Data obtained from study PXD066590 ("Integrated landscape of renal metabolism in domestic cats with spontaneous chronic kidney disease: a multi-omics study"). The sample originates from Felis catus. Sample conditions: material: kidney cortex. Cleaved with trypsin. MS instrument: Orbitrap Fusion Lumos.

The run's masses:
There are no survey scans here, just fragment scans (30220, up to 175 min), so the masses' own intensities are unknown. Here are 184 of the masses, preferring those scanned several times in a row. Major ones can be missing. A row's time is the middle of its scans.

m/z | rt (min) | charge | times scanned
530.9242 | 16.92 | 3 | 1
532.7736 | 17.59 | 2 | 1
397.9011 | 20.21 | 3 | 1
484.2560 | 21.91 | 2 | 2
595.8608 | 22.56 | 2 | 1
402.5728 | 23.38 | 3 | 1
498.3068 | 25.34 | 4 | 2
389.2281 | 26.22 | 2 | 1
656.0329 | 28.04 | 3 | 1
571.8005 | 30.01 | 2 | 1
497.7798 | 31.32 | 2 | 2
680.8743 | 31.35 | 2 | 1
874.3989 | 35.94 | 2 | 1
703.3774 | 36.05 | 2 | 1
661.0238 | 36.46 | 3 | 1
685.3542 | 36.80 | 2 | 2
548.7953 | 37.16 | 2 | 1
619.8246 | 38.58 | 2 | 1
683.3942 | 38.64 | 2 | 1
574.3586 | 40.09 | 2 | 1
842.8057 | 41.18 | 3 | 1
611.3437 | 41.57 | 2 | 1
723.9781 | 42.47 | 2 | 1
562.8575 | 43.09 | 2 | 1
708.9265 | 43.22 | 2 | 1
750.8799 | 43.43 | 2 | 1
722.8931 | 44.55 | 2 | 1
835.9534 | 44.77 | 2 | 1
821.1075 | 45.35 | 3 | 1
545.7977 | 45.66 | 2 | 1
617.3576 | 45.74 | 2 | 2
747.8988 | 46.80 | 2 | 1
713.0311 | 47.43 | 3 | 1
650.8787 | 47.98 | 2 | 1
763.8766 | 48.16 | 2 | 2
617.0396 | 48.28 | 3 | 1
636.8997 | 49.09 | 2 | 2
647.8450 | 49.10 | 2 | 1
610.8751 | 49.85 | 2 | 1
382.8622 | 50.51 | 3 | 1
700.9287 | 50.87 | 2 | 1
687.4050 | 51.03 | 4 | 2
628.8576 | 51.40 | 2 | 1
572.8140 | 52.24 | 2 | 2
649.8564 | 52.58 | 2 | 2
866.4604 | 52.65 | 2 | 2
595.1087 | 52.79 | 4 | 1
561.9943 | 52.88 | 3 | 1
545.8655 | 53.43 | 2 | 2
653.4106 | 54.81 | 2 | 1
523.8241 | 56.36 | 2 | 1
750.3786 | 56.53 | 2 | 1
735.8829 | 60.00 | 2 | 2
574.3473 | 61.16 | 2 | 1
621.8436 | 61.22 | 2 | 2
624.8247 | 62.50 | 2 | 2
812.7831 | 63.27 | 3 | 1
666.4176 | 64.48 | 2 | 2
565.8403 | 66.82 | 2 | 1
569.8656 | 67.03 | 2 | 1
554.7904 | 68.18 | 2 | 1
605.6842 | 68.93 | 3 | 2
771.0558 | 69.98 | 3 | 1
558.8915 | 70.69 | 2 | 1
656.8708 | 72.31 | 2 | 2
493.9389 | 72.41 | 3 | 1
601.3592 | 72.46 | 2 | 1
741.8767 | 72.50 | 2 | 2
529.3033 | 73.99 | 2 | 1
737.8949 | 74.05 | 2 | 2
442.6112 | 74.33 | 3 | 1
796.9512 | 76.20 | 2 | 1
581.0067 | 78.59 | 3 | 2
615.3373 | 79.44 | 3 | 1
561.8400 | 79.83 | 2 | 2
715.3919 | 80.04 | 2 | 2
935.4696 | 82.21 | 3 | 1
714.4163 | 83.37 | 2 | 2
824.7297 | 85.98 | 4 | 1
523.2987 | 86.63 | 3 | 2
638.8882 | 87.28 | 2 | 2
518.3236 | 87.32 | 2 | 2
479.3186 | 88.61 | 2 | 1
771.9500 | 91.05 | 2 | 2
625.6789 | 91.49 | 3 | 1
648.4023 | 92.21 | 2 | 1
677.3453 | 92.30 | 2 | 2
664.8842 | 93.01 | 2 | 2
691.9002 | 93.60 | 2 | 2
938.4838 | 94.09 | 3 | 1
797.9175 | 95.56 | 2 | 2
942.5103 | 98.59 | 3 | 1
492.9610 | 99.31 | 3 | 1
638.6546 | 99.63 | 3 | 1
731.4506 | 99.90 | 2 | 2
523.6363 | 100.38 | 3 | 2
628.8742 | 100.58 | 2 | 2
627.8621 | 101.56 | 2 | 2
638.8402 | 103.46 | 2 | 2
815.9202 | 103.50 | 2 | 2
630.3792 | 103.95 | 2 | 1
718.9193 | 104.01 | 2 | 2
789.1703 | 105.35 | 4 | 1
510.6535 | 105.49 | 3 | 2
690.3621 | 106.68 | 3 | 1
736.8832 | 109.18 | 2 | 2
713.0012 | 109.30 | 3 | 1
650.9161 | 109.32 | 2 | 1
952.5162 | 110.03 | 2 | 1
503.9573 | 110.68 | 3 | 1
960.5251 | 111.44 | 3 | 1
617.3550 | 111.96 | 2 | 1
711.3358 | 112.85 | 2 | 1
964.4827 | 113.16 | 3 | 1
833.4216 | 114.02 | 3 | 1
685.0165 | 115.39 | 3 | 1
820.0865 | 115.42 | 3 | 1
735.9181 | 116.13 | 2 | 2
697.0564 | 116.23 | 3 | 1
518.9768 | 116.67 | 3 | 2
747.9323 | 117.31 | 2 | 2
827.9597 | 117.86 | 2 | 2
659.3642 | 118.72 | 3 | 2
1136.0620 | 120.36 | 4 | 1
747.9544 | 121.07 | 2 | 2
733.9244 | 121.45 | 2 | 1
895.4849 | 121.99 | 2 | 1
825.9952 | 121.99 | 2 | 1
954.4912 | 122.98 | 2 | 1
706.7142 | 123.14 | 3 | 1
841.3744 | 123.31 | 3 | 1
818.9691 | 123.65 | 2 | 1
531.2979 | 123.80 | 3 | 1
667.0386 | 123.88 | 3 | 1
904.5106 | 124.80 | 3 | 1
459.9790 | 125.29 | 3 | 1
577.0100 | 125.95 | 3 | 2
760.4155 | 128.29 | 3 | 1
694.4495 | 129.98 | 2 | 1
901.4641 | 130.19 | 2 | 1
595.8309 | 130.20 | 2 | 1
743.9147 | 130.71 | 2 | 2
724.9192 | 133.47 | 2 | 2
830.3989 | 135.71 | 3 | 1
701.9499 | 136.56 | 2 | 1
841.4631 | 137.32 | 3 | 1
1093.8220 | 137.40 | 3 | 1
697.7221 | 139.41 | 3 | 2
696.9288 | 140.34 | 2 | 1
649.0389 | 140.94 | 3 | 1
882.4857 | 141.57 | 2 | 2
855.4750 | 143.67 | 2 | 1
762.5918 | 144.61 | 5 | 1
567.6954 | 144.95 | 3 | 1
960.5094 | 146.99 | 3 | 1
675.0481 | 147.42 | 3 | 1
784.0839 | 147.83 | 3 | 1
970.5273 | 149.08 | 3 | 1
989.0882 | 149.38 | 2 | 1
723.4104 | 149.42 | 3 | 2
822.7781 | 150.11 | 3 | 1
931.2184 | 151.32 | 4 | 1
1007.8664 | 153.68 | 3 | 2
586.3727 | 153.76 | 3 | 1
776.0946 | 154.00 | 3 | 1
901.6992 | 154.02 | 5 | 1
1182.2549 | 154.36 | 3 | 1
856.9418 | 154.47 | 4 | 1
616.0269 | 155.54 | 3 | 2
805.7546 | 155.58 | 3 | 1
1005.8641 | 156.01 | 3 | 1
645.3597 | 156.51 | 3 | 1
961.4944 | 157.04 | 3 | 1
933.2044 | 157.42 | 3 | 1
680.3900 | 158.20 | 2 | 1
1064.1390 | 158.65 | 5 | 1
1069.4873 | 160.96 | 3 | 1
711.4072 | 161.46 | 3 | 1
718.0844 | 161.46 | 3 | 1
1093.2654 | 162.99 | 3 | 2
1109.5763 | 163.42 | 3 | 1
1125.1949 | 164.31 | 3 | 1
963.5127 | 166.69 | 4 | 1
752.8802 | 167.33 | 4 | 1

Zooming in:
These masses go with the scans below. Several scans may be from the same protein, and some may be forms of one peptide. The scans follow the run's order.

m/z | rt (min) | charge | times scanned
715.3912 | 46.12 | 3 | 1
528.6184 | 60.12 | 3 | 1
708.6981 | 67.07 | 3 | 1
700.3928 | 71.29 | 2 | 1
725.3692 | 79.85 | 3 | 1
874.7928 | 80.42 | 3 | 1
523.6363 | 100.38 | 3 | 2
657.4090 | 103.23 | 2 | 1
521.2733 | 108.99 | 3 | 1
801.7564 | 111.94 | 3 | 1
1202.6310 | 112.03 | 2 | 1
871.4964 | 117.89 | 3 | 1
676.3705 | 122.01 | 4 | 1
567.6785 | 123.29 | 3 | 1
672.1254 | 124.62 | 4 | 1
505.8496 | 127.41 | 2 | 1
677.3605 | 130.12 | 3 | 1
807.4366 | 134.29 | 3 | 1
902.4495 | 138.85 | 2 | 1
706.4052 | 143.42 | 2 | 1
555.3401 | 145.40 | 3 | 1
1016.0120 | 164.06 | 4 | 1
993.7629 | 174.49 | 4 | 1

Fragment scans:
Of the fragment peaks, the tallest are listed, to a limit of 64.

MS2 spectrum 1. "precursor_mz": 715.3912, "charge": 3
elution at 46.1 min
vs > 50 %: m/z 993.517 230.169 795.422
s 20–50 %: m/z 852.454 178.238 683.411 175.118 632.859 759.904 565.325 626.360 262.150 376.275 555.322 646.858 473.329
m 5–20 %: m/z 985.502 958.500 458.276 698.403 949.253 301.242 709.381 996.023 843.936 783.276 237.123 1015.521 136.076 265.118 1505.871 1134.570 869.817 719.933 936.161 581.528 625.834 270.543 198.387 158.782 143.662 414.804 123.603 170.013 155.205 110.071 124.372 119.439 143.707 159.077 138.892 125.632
Identified fragments: 175.12 [y1], 555.32 [y5], 626.36 [y6], 852.45 [y8], 1015.52 [y9], 458.28 [b2], 565.33 [b6²⁺], 646.86 [b7²⁺], 759.90 [b9²⁺], 795.42 [b10²⁺], 843.94 [b11²⁺], 301.24 [a1], 709.38 [precursor-H2O³⁺], 136.08 [Imm-Y], 230.17 [cleaved tag]
Call: [TMT6plex]-VEC[Carbamidomethyl]GPK[TMT6plex]YPEAPPSVR
Confidence: high
From: Ubiquitin conjugating enzyme E2 V2 (UBE2V2, A0ABI7X6Y5)

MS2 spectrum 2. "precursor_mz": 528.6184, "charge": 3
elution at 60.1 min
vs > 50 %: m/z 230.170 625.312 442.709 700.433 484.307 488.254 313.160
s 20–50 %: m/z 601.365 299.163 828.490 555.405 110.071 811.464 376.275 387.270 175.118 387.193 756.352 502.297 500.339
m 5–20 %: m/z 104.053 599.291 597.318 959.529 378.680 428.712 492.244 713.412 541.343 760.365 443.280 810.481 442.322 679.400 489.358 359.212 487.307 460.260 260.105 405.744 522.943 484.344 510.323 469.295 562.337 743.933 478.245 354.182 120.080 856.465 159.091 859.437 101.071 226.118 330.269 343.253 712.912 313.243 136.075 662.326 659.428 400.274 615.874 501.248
Identified fragments: 175.12 [y1], 387.27 [y3], 502.30 [y4], 601.37 [y5], 700.43 [y6], 828.49 [y7], 959.53 [y8], 359.21 [b1], 488.25 [b2], 625.31 [b3], 313.16 [b3²⁺], 756.35 [b4], 378.68 [b4²⁺], 442.71 [b5²⁺], 492.24 [b6²⁺], 599.29 [b8²⁺], 810.48 [y7-H2O], 811.46 [y7-NH3], 405.74 [y7-H2O²⁺], 460.26 [a2], 597.32 [a3], 522.94 [precursor-NH3³⁺], 260.11 [internal MQ], 101.07 [Imm-Q], 104.05 [Imm-M], 110.07 [Imm-H], 230.17 [cleaved tag]
Call: [TMT6plex]-EEHMQVVDLVR
Confidence: high
From: PDZ domain-containing protein (PDZK1, A0ABI7ZKX1)

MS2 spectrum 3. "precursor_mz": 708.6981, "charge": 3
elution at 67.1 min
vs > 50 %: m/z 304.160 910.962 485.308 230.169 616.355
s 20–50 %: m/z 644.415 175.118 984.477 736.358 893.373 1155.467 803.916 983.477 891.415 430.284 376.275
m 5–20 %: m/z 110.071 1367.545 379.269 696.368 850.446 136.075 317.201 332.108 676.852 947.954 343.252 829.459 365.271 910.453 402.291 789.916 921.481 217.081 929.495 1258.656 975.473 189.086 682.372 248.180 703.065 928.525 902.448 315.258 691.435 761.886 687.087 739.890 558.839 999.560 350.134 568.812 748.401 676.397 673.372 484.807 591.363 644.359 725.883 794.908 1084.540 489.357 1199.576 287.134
Identified fragments: 175.12 [y1], 304.16 [y2], 893.37 [y7], 1155.47 [y9], 1367.55 [y11], 891.42 [y13²⁺], 343.25 [b1], 379.27 [b3²⁺], 485.31 [b5²⁺], 558.84 [b6²⁺], 616.36 [b7²⁺], 696.37 [b8²⁺], 739.89 [b9²⁺], 803.92 [b10²⁺], 910.96 [b12²⁺], 975.47 [b13²⁺], 287.13 [y2-NH3], 794.91 [b10-H2O²⁺], 902.45 [b12-NH3²⁺], 315.26 [a1], 230.17 [cleaved tag]
Call: [TMT6plex]-LGK[TMT6plex]PDFDC[Carbamidomethyl]SQVDER
Confidence: high
From: Sulfhydryl oxidase (GFER, A0ABI7W9Q8)

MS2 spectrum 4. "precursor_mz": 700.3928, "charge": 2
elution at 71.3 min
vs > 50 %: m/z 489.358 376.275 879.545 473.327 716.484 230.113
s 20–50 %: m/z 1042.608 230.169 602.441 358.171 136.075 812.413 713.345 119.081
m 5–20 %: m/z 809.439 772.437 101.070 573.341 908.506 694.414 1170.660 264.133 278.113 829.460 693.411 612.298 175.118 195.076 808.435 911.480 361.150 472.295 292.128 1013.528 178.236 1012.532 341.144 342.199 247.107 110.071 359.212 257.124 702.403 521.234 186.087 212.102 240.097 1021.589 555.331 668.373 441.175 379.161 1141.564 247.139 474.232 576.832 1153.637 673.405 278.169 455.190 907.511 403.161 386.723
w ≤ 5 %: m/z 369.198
Identified fragments: 376.28 [y1], 489.36 [y2], 602.44 [y3], 716.48 [y4], 879.55 [y5], 1042.61 [y6], 1170.66 [y7], 230.11 [b2], 358.17 [b3], 521.23 [b4], 1153.64 [y7-NH3], 212.10 [b2-H2O], 341.14 [b3-NH3], 257.12 [internal QQ], 264.13 [internal QY-CO], 278.11 [internal YN], 292.13 [internal QY], 441.18 [internal YYN], 455.19 [internal QYY], 101.07 [Imm-Q], 136.08 [Imm-Y], 230.17 [cleaved tag]
Call: TQQYYNILK[TMT6plex]
Confidence: high
From: Medium-chain acyl-CoA ligase ACSF2, mitochondrial (ACSF2, A0ABI8ACU1)

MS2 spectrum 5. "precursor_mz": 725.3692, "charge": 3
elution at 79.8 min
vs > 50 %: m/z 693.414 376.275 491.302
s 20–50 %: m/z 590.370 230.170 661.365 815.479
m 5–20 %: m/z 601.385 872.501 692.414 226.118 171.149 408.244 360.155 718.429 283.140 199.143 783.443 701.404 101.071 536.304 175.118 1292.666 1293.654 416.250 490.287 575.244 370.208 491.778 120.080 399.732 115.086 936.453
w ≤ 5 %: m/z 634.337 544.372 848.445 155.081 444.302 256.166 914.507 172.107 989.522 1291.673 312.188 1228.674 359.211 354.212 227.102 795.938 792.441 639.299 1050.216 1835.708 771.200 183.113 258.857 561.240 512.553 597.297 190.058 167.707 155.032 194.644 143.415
Identified fragments: 376.28 [y1], 491.30 [y2], 590.37 [y3], 718.43 [y4], 815.48 [y5], 408.24 [y5²⁺], 872.50 [y6], 199.14 [b2], 256.17 [b3], 370.21 [b4], 701.40 [y4-NH3], 399.73 [y5-NH3²⁺], 491.78 [y7-H2O²⁺], 597.30 [b6-NH3], 171.15 [a2], 283.14 [internal QGP], 360.16 [internal PFD], 575.24 [internal PFDSQ], 101.07 [Imm-Q], 120.08 [Imm-F], 230.17 [cleaved tag]
Call: VVGNPFDSQTEQGPQVDK[TMT6plex]
Confidence: high
From: Aldehyde dehydrogenase domain-containing protein (ALDH2, A0ABI8ADG5)

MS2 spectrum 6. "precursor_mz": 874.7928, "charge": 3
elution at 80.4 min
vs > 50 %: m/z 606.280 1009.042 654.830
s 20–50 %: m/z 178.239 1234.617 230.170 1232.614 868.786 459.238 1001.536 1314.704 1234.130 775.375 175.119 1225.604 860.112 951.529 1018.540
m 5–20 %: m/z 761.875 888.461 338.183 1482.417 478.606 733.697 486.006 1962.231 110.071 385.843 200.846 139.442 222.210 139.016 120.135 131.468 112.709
Identified fragments: 175.12 [y1], 338.18 [y2], 606.28 [y4], 654.83 [y8²⁺], 761.88 [y10²⁺], 1018.54 [y15²⁺], 459.24 [b3], 775.38 [b6], 888.46 [b7], 1001.54 [b8], 1314.70 [b11], 951.53 [b14²⁺], 1009.04 [b15²⁺], 868.79 [precursor-H2O³⁺], 110.07 [Imm-H], 230.17 [cleaved tag]
Call: [TMT6plex]-GGDQTSLLVVDK[TMT6plex]ETDHMYR
Confidence: high
From: PDZ domain-containing protein (PDZK1, A0ABI7ZKX1)

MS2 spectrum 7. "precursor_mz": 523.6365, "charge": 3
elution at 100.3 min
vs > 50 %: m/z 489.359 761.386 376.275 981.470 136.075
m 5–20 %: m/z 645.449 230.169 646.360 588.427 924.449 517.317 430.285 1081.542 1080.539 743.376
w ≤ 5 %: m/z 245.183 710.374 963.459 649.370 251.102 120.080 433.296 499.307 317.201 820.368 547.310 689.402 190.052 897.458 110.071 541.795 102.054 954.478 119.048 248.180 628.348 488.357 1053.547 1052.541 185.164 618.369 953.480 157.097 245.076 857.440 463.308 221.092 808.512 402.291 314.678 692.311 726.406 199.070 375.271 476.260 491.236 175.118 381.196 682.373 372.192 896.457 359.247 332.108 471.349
Identified fragments: 376.28 [y1], 489.36 [y2], 245.18 [y2²⁺], 588.43 [y3], 645.45 [y4], 808.51 [y5], 317.20 [b1], 430.29 [b2], 517.32 [b3], 646.36 [b4], 761.39 [b5], 924.45 [b6], 981.47 [b7], 1080.54 [b8], 359.25 [y1-NH3], 471.35 [y2-H2O], 499.31 [b3-H2O], 628.35 [b4-H2O], 743.38 [b5-H2O], 963.46 [b7-H2O], 402.29 [a2], 618.37 [a4], 896.46 [a6], 953.48 [a7], 1052.54 [a8], 157.10 [internal GV], 221.09 [internal YG], 245.08 [internal ED], 332.11 [internal SED], 102.05 [Imm-E], 136.08 [Imm-Y], 230.17 [cleaved tag], 954.48 [a7 iso1], 1053.55 [a8 iso1], 1081.54 [b8 iso1]
Call: [TMT6plex]-SLSEDYGVLK[TMT6plex]
Confidence: high
From: Peroxiredoxin-2 (PRDX2, A0ABI8ARQ5)

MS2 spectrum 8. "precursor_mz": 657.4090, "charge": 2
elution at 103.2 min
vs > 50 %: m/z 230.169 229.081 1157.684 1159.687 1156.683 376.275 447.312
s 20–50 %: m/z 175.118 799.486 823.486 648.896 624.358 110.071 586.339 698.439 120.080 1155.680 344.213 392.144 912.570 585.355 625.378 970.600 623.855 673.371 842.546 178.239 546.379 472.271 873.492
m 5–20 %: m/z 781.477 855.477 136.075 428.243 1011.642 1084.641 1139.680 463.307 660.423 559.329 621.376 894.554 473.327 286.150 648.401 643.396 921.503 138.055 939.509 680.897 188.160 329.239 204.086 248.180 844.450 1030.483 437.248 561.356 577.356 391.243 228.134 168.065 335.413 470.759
Identified fragments: 175.12 [y1], 842.55 [y7], 970.60 [y8], 344.21 [b1], 472.27 [b2], 585.36 [b3], 698.44 [b4], 799.49 [b5], 912.57 [b6], 1011.64 [b7], 286.15 [y2-NH3], 781.48 [b5-H2O], 894.55 [b6-H2O], 648.40 [precursor-H2O²⁺], 648.90 [precursor-NH3²⁺], 230.17 [cleaved tag]
Call: [TMT6plex]-NQLLTLVQR
Confidence: high
From: AIG1-type G domain-containing protein (A0ABI8AAE0)

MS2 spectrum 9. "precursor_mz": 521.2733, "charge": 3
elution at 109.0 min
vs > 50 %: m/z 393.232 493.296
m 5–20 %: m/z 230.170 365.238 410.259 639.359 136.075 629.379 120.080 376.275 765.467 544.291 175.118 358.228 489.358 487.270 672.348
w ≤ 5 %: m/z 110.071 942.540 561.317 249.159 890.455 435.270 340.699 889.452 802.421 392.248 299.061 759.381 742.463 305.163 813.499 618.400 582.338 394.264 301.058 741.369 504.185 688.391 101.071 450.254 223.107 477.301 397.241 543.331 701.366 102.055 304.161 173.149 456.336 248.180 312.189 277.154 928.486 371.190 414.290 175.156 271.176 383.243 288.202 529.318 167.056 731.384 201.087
Identified fragments: 175.12 [y1], 288.20 [y2], 435.27 [y3], 582.34 [y4], 639.36 [y5], 802.42 [y6], 889.45 [y7], 358.23 [b1], 487.27 [b2], 544.29 [b3], 672.35 [b4], 759.38 [b5], 271.18 [y2-NH3], 741.37 [b5-H2O], 731.38 [a5], 101.07 [Imm-Q], 102.06 [Imm-E], 120.08 [Imm-F], 136.08 [Imm-Y], 230.17 [cleaved tag], 890.46 [y7 iso1]
Call: [TMT6plex]-QEGQSYGFFLR with an M+1 precursor
Confidence: high
From: PDZ domain-containing protein (PDZK1, A0ABI7ZKX1)

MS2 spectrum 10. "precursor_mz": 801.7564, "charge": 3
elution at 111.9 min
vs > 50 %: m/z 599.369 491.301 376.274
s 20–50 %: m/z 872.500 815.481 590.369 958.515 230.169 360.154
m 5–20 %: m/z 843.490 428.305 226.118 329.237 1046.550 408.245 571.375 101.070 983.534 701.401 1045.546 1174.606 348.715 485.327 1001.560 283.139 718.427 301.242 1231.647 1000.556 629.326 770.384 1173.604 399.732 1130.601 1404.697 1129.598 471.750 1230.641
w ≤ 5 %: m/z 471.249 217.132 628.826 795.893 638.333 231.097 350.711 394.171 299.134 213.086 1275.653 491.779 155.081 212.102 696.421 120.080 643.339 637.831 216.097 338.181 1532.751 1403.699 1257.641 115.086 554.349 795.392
Against scan 5, this peptide measures about 229.16 Da heavier. Recurring here: that scan's y1, y2, y3, y4, y5, y5²⁺ and y6. Shifted by that mass: scan 5's b2 to 428.31, b3 to 485.33, b4 to 599.37.
Identified fragments: 376.27 [y1], 491.30 [y2], 590.37 [y3], 718.43 [y4], 815.48 [y5], 408.25 [y5²⁺], 872.50 [y6], 1000.56 [y7], 1129.60 [y8], 1230.64 [y9], 329.24 [b1], 428.31 [b2], 485.33 [b3], 599.37 [b4], 696.42 [b5], 843.49 [b6], 958.52 [b7], 1045.55 [b8], 1173.60 [b9], 1403.70 [b11], 701.40 [y4-NH3], 350.71 [y4-H2O²⁺], 399.73 [y5-NH3²⁺], 983.53 [y7-NH3], 491.78 [y7-H2O²⁺], 301.24 [a1], 571.38 [a4], 155.08 [internal GP], 212.10 [internal NP], 213.09 [internal TE-H2O], 216.10 [internal SQ], 226.12 [internal PQ], 231.10 [internal TE], 283.14 [internal QGP], 360.15 [internal PFD], 101.07 [Imm-Q], 120.08 [Imm-F], 230.17 [cleaved tag], 1001.56 [y7 iso1], 1130.60 [y8 iso1], 1174.61 [b9 iso1], 1231.65 [y9 iso1]
Call: [TMT6plex]-VVGNPFDSQTEQGPQVDK[TMT6plex]
Confidence: high
From: Aldehyde dehydrogenase domain-containing protein (ALDH2, A0ABI8ADG5)

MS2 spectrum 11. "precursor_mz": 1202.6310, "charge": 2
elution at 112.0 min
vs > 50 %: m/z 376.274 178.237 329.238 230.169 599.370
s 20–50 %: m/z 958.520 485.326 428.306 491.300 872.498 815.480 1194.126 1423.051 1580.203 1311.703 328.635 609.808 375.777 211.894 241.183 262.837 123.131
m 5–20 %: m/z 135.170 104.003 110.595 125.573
Identified fragments: 376.27 [y1], 491.30 [y2], 815.48 [y5], 872.50 [y6], 329.24 [b1], 428.31 [b2], 485.33 [b3], 599.37 [b4], 958.52 [b7], 230.17 [cleaved tag]
Call: [TMT6plex]-VVGNPFDSQTEQGPQVDK[TMT6plex] with an M+1 precursor
Confidence: high
From: Aldehyde dehydrogenase domain-containing protein (ALDH2, A0ABI8ADG5)

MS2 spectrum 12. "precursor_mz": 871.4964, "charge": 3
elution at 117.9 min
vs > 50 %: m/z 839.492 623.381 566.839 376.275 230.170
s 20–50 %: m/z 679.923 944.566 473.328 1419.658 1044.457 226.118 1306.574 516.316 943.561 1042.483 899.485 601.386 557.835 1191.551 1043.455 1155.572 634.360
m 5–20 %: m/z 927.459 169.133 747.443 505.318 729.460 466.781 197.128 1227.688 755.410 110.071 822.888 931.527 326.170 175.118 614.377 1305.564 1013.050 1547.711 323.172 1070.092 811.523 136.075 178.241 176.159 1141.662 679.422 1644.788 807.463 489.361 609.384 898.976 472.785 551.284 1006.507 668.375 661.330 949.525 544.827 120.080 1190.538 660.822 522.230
Identified fragments: 376.28 [y1], 505.32 [y2], 668.38 [y3], 755.41 [y4], 927.46 [y6], 1042.48 [y7], 1155.57 [y8], 466.78 [b5²⁺], 516.32 [b6²⁺], 566.84 [b7²⁺], 623.38 [b8²⁺], 679.92 [b9²⁺], 729.46 [b10²⁺], 557.84 [b7-H2O²⁺], 614.38 [b8-H2O²⁺], 136.08 [Imm-Y], 230.17 [cleaved tag]
Call: [TMT6plex]-K[TMT6plex]SGNSVTLLVLDGDSYEK[TMT6plex]
Confidence: high
From: PDZ domain-containing protein (PDZK1, A0ABI7ZKX1)

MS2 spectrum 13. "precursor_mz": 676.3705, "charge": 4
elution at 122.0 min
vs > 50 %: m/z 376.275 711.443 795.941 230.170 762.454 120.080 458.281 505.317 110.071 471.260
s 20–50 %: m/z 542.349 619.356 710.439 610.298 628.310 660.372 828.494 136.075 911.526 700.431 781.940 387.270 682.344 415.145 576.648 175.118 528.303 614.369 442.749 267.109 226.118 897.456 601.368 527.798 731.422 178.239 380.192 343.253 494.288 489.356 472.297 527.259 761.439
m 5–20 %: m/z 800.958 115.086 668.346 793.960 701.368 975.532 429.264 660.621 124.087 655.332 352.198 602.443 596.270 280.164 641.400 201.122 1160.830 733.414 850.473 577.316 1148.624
Relative to scan 2, the neutral mass is about 1118.62 Da heavier. Shared peaks include that scan's y1, y3, y5, y6 and y7.
Identified fragments: 175.12 [y1], 387.27 [y3], 601.37 [y5], 700.43 [y6], 828.49 [y7], 343.25 [b1], 458.28 [b2], 614.37 [b4], 761.44 [b5], 975.53 [b7], 731.42 [b9²⁺], 795.94 [b10²⁺], 576.65 [b11³⁺], 668.35 [b13³⁺], 701.37 [b14³⁺], 911.53 [y8-CH4SO], 660.37 [precursor-CH4SO⁴⁺], 110.07 [Imm-H], 120.08 [Imm-F], 230.17 [cleaved tag], 660.62 [precursor-CH4SO⁴⁺ iso1]
Call: [TMT6plex]-IN[Deamidated]GVFVDK[TMT6plex]EEHM[Oxidation]QVVDLVR
Confidence: high
From: PDZ domain-containing protein (PDZK1, A0ABI7ZKX1)

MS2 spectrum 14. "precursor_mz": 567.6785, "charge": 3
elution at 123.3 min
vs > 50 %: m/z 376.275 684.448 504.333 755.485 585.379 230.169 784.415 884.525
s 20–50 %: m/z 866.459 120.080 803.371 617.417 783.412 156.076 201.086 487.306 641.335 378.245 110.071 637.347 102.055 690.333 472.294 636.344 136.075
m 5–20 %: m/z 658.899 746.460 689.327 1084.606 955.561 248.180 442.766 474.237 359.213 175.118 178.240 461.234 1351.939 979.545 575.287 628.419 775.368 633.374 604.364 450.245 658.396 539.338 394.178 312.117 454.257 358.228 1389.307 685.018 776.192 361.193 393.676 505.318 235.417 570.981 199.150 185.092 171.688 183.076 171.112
Identified fragments: 376.28 [y1], 504.33 [y2], 617.42 [y3], 746.46 [y4], 359.21 [b1], 472.29 [b2], 585.38 [b3], 684.45 [b4], 755.49 [b5], 884.53 [b6], 955.56 [b7], 1084.61 [b8], 487.31 [y2-NH3], 171.11 [internal VA], 183.08 [internal AE-H2O], 201.09 [internal AE], 102.06 [Imm-E], 230.17 [cleaved tag]
Call: [TMT6plex]-EILVAEAELQK[TMT6plex]
Confidence: high
From: Protein DPCD (DPCD, A0ABI7X0Y2)

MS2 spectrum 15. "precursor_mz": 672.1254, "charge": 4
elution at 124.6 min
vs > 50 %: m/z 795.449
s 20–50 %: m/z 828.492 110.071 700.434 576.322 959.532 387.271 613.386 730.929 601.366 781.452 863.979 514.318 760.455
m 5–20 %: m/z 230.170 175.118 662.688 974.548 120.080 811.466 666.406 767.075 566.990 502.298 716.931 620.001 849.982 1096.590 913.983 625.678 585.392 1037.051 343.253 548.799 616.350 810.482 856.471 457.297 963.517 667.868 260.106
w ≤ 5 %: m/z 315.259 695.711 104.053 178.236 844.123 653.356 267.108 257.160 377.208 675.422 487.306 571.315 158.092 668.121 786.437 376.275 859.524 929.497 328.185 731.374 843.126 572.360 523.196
Against scan 2, this peptide measures about 1101.64 Da heavier. Shared peaks include scan 2's y1, y3, y4, y5, y6, y7 and y8. Moved by the same mass, divided by the ion's charge: scan 2's b3²⁺ to 863.98 (b11²⁺ here), b4²⁺ to 929.50 (b12²⁺ here).
Identified fragments: 175.12 [y1], 387.27 [y3], 502.30 [y4], 601.37 [y5], 700.43 [y6], 828.49 [y7], 959.53 [y8], 1096.59 [y9], 548.80 [y9²⁺], 856.47 [y12²⁺], 571.32 [y12³⁺], 913.98 [y13²⁺], 963.52 [y14²⁺], 1037.05 [y15²⁺], 343.25 [b1], 457.30 [b2], 514.32 [b3], 613.39 [b4], 760.46 [b5], 859.52 [b6], 974.55 [b7], 666.41 [b8²⁺], 730.93 [b9²⁺], 795.45 [b10²⁺], 863.98 [b11²⁺], 576.32 [b11³⁺], 929.50 [b12²⁺], 620.00 [b12³⁺], 662.69 [b13³⁺], 695.71 [b14³⁺], 767.08 [b16³⁺], 158.09 [y1-NH3], 257.16 [y2-NH3], 810.48 [y7-H2O], 811.47 [y7-NH3], 786.44 [b10-H2O²⁺], 315.26 [a1], 585.39 [a4], 667.87 [precursor-NH3⁴⁺], 260.11 [internal MQ], 267.11 [internal EH], 328.19 [internal VDL], 487.31 [internal K[TMT6plex]E], 572.36 [internal VDK[TMT6plex]], 616.35 [internal K[TMT6plex]EE], 731.37 [internal DK[TMT6plex]EE], 104.05 [Imm-M], 110.07 [Imm-H], 120.08 [Imm-F], 230.17 [cleaved tag], 668.12 [precursor-NH3⁴⁺ iso1]
Call: [TMT6plex]-INGVFVDK[TMT6plex]EEHMQVVDLVR
Confidence: high
From: PDZ domain-containing protein (PDZK1, A0ABI7ZKX1)

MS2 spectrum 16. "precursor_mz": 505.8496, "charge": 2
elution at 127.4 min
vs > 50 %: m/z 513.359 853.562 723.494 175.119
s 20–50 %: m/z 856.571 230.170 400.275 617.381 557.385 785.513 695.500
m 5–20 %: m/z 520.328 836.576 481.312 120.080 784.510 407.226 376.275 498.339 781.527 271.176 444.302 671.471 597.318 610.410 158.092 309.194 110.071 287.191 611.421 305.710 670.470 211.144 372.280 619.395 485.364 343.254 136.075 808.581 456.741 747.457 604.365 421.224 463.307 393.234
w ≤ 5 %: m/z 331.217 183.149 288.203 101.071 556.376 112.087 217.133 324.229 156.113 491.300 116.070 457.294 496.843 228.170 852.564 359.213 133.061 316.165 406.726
Identified fragments: 175.12 [y1], 288.20 [y2], 498.34 [y4], 611.42 [y5], 287.19 [b1], 400.28 [b2], 513.36 [b3], 610.41 [b4], 723.49 [b5], 836.58 [b6], 158.09 [y1-NH3], 271.18 [y2-NH3], 481.31 [y4-NH3], 372.28 [a2], 485.36 [a3], 695.50 [a5], 808.58 [a6], 496.84 [precursor-H2O²⁺], 183.15 [internal LP-CO], 211.14 [internal LP], 324.23 [internal LLP], 112.09 [Imm-R-NH3], 230.17 [cleaved tag]
Call: [TMT6plex]-GLLPLLR
Confidence: medium
From: 11-beta-hydroxysteroid dehydrogenase type 2 (HSD11B2, A0ABI7W842), if the peptide is right

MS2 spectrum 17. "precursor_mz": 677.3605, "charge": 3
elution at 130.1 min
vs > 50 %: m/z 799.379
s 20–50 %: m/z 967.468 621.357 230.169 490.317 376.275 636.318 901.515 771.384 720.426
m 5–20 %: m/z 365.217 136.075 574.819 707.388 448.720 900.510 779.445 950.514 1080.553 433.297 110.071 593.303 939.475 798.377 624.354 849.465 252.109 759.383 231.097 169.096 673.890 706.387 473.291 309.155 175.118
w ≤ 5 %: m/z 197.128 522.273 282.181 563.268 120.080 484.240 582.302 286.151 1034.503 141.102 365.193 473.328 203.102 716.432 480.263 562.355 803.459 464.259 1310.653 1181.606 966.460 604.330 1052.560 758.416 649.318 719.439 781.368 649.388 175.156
Identified fragments: 376.28 [y1], 490.32 [y2], 621.36 [y3], 720.43 [y4], 849.47 [y5], 950.51 [y6], 522.27 [b2], 636.32 [b4], 799.38 [b5], 967.47 [b7], 1080.55 [b8], 1181.61 [b9], 1310.65 [b10], 473.29 [y2-NH3], 604.33 [y3-NH3], 781.37 [b5-H2O], 771.38 [a5], 939.48 [a7], 1052.56 [a8], 141.10 [internal PA-CO], 169.10 [internal PA], 203.10 [internal TE-CO], 231.10 [internal TE], 282.18 [internal PAL], 136.08 [Imm-Y], 230.17 [cleaved tag]
Call: [TMT6plex]-YEGGYPALTEVMNK[TMT6plex]
Confidence: high
From: NIPSNAP domain-containing protein (NIPSNAP2, A0ABI7XNY6)

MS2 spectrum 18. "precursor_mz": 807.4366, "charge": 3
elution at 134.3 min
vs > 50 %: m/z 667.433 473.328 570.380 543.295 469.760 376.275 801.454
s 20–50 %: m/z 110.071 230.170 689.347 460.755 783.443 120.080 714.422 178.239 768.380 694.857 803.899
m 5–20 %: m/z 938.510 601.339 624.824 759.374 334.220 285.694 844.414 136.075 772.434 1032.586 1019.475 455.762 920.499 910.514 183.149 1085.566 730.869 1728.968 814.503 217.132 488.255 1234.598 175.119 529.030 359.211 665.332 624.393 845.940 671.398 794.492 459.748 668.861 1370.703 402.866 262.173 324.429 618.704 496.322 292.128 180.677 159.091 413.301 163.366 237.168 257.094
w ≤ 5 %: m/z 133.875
Identified fragments: 376.28 [y1], 473.33 [y2], 237.17 [y2²⁺], 570.38 [y3], 285.69 [y3²⁺], 667.43 [y4], 334.22 [y4²⁺], 814.50 [y5], 359.21 [b1], 488.26 [b2], 601.34 [b3], 714.42 [b4], 801.45 [b5], 938.51 [b6], 469.76 [b6²⁺], 543.30 [b7²⁺], 624.82 [b8²⁺], 689.35 [b9²⁺], 768.38 [b11²⁺], 803.90 [b12²⁺], 783.44 [b5-H2O], 920.50 [b6-H2O], 460.76 [b6-H2O²⁺], 730.87 [b10-H2O²⁺], 759.37 [b11-H2O²⁺], 910.51 [a6], 110.07 [Imm-H], 120.08 [Imm-F], 136.08 [Imm-Y], 230.17 [cleaved tag]
Call: [TMT6plex]-EELLSHFYETGAFPPPK[TMT6plex]
Confidence: high
From: Lysophosphatidylglycerol acyltransferase 1 (LPGAT1, A0ABI7W739)

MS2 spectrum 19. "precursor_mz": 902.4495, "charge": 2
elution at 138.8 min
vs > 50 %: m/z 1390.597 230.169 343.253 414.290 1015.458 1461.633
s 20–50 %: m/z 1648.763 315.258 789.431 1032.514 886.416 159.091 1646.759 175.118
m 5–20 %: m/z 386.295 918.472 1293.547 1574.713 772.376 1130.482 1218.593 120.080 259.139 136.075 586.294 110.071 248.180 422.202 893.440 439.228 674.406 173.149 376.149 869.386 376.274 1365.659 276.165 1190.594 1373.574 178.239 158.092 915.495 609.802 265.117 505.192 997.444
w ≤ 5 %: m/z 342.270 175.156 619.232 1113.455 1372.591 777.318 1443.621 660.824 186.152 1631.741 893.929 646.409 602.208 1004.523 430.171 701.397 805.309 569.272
Identified fragments: 175.12 [y1], 276.17 [y2], 439.23 [y3], 586.29 [y4], 772.38 [y5], 886.42 [y6], 1015.46 [y7], 1130.48 [y8], 1293.55 [y9], 1390.60 [y10], 1461.63 [y11], 343.25 [b1], 414.29 [b2], 674.41 [b4], 789.43 [b5], 918.47 [b6], 1032.51 [b7], 1218.59 [b8], 1365.66 [b9], 158.09 [y1-NH3], 259.14 [y2-NH3], 422.20 [y3-NH3], 569.27 [y4-NH3], 869.39 [y6-NH3], 997.44 [y7-H2O], 1113.46 [y8-NH3], 1372.59 [y10-H2O], 1373.57 [y10-NH3], 1443.62 [y11-H2O], 315.26 [a1], 386.30 [a2], 646.41 [a4], 1004.52 [a7], 1190.59 [a8], 893.44 [precursor-H2O²⁺], 893.93 [precursor-NH3²⁺], 265.12 [internal YT], 376.15 [internal PYD], 430.17 [internal ENW], 505.19 [internal PYDE], 619.23 [internal PYDEN], 805.31 [internal PYDENW], 120.08 [Imm-F], 136.08 [Imm-Y], 159.09 [Imm-W], 230.17 [cleaved tag]
Call: [TMT6plex]-LAPYDENWFYTR
Confidence: high
From: Small ribosomal subunit protein eS19 (JPT2, A0ABI7Z623)

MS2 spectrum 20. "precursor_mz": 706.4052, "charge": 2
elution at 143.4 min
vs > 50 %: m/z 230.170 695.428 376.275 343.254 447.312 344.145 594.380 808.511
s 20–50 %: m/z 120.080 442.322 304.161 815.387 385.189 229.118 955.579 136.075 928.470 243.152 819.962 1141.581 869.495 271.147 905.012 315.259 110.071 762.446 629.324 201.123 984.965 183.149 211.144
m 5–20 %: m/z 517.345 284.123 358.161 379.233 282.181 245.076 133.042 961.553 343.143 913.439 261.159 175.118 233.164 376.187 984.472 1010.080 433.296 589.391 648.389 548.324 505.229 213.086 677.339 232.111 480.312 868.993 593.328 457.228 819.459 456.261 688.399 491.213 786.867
Identified fragments: none made
Call: no reliable match

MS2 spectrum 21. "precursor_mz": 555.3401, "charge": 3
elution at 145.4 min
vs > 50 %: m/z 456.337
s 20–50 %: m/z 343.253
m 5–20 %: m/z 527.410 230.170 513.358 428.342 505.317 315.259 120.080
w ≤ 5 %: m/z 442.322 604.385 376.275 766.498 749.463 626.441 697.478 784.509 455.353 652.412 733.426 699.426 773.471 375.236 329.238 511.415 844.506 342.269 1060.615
Identified fragments: 376.28 [y1], 505.32 [y2], 604.39 [y3], 733.43 [y4], 329.24 [b1], 442.32 [b2], 513.36 [b3], 626.44 [b4], 697.48 [b5], 784.51 [b6], 1060.62 [b8], 766.50 [b6-H2O], 120.08 [Imm-F], 230.17 [cleaved tag]
Call: [TMT6plex]-VLALASFEVEK[TMT6plex]
Confidence: high
From: Beta-catenin-interacting ICAT domain-containing protein (LZIC, A0ABI8A655)

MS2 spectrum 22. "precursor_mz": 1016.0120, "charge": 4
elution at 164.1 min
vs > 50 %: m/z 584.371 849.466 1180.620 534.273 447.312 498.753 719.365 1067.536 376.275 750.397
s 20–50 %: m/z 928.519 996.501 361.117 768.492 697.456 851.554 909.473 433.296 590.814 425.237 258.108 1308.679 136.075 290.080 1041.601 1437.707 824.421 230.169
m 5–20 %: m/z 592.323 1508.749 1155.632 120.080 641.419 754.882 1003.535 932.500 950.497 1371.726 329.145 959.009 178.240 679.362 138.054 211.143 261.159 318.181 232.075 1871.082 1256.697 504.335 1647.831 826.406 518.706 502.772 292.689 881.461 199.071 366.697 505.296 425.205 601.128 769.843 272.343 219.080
Identified fragments: 376.28 [y1], 447.31 [y2], 584.37 [y3], 292.69 [y3²⁺], 697.46 [y4], 768.49 [y5], 928.52 [y6], 1041.60 [y7], 1256.70 [y9], 1371.73 [y10], 1647.83 [y12], 824.42 [y12²⁺], 909.47 [y14²⁺], 959.01 [y15²⁺], 505.30 [b2], 592.32 [b3], 679.36 [b4], 750.40 [b5], 849.47 [b6], 996.50 [b7], 1067.54 [b8], 1180.62 [b9], 1308.68 [b10], 1508.75 [b12], 950.50 [y15-NH3²⁺], 932.50 [b7-CH4SO], 1003.54 [b8-CH4SO], 219.08 [internal M[Oxidation]A], 232.08 [internal AC[Carbamidomethyl]], 258.11 [internal QE], 261.16 [internal LF], 290.08 [internal C[Carbamidomethyl]E], 318.18 [internal GLF], 329.15 [internal QEA], 361.12 [internal EAC[Carbamidomethyl]], 120.08 [Imm-F], 136.08 [Imm-Y], 230.17 [cleaved tag]
Call: [TMT6plex]-FQSSAVM[Oxidation]ALQEAC[Carbamidomethyl]EAYLVGLFEDTNLC[Carbamidomethyl]AIHAK[TMT6plex]
Confidence: high
From: Core Histone H2A/H2B/H3 domain-containing protein (A0ABI7YTW4)

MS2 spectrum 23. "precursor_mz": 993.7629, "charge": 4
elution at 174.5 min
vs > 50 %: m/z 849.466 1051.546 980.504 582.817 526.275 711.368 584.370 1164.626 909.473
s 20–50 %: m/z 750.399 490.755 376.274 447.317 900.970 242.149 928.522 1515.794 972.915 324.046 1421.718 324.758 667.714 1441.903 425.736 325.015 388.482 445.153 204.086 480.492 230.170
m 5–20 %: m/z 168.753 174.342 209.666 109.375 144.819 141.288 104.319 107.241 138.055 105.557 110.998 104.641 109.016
Identified fragments: 376.27 [y1], 447.32 [y2], 584.37 [y3], 928.52 [y6], 909.47 [y14²⁺], 750.40 [b5], 849.47 [b6], 980.50 [b7], 1051.55 [b8], 1164.63 [b9], 1421.72 [b11], 900.97 [y14-NH3²⁺], 242.15 [internal LQ], 230.17 [cleaved tag]
Call: [TMT6plex]-FQSSAVMALQEASEAYLVGLFEDTNLC[Carbamidomethyl]AIHAK[TMT6plex]
Confidence: fairly high
From: a variant or close relative of Core Histone H2A/H2B/H3 domain-containing protein (A0ABI7YTW4)

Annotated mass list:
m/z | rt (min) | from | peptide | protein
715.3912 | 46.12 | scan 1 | [TMT6plex]-VEC[Carbamidomethyl]GPK[TMT6plex]YPEAPPSVR | UBE2V2
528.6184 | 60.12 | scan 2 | [TMT6plex]-EEHMQVVDLVR | PDZK1
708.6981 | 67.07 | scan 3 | [TMT6plex]-LGK[TMT6plex]PDFDC[Carbamidomethyl]SQVDER | GFER
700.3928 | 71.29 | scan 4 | TQQYYNILK[TMT6plex] | ACSF2
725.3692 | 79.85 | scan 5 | VVGNPFDSQTEQGPQVDK[TMT6plex] | ALDH2
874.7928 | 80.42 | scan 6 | [TMT6plex]-GGDQTSLLVVDK[TMT6plex]ETDHMYR | PDZK1
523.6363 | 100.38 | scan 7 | [TMT6plex]-SLSEDYGVLK[TMT6plex] | PRDX2
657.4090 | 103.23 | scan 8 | [TMT6plex]-NQLLTLVQR | AIG1-type G domain-containing protein (A0ABI8AAE0)
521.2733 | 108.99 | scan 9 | [TMT6plex]-QEGQSYGFFLR with an M+1 precursor | PDZK1
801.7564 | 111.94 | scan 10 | [TMT6plex]-VVGNPFDSQTEQGPQVDK[TMT6plex] | ALDH2
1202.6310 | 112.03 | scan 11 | [TMT6plex]-VVGNPFDSQTEQGPQVDK[TMT6plex] with an M+1 precursor | ALDH2
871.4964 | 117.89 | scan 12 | [TMT6plex]-K[TMT6plex]SGNSVTLLVLDGDSYEK[TMT6plex] | PDZK1
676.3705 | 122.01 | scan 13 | [TMT6plex]-IN[Deamidated]GVFVDK[TMT6plex]EEHM[Oxidation]QVVDLVR | PDZK1
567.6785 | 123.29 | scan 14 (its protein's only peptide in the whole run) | [TMT6plex]-EILVAEAELQK[TMT6plex] | DPCD (rests on one peptide)
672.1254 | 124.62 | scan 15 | [TMT6plex]-INGVFVDK[TMT6plex]EEHMQVVDLVR | PDZK1
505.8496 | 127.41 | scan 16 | [TMT6plex]-GLLPLLR (uncertain) | HSD11B2, if the peptide is right
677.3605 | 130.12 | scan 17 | [TMT6plex]-YEGGYPALTEVMNK[TMT6plex] | NIPSNAP2
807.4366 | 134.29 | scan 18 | [TMT6plex]-EELLSHFYETGAFPPPK[TMT6plex] | LPGAT1
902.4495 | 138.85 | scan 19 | [TMT6plex]-LAPYDENWFYTR | JPT2
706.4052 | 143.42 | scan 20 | not assigned | -
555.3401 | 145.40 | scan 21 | [TMT6plex]-VLALASFEVEK[TMT6plex] | LZIC
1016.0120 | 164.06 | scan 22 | [TMT6plex]-FQSSAVM[Oxidation]ALQEAC[Carbamidomethyl]EAYLVGLFEDTNLC[Carbamidomethyl]AIHAK[TMT6plex] | Core Histone H2A/H2B/H3 domain-containing protein (A0ABI7YTW4)
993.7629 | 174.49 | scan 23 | [TMT6plex]-FQSSAVMALQEASEAYLVGLFEDTNLC[Carbamidomethyl]AIHAK[TMT6plex] | a variant or close relative of Core Histone H2A/H2B/H3 domain-containing protein (A0ABI7YTW4)

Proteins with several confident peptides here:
- Scans 2, 6, 9, 12, 13 and 15: 5 peptides of PDZ domain-containing protein (PDZK1, A0ABI7ZKX1). These scans cover residues 90-100, 133-169 and 386-404 of its 592 residues.
- Scans 22 and 23: 2 peptides of Core Histone H2A/H2B/H3 domain-containing protein (A0ABI7YTW4) or of its close relatives.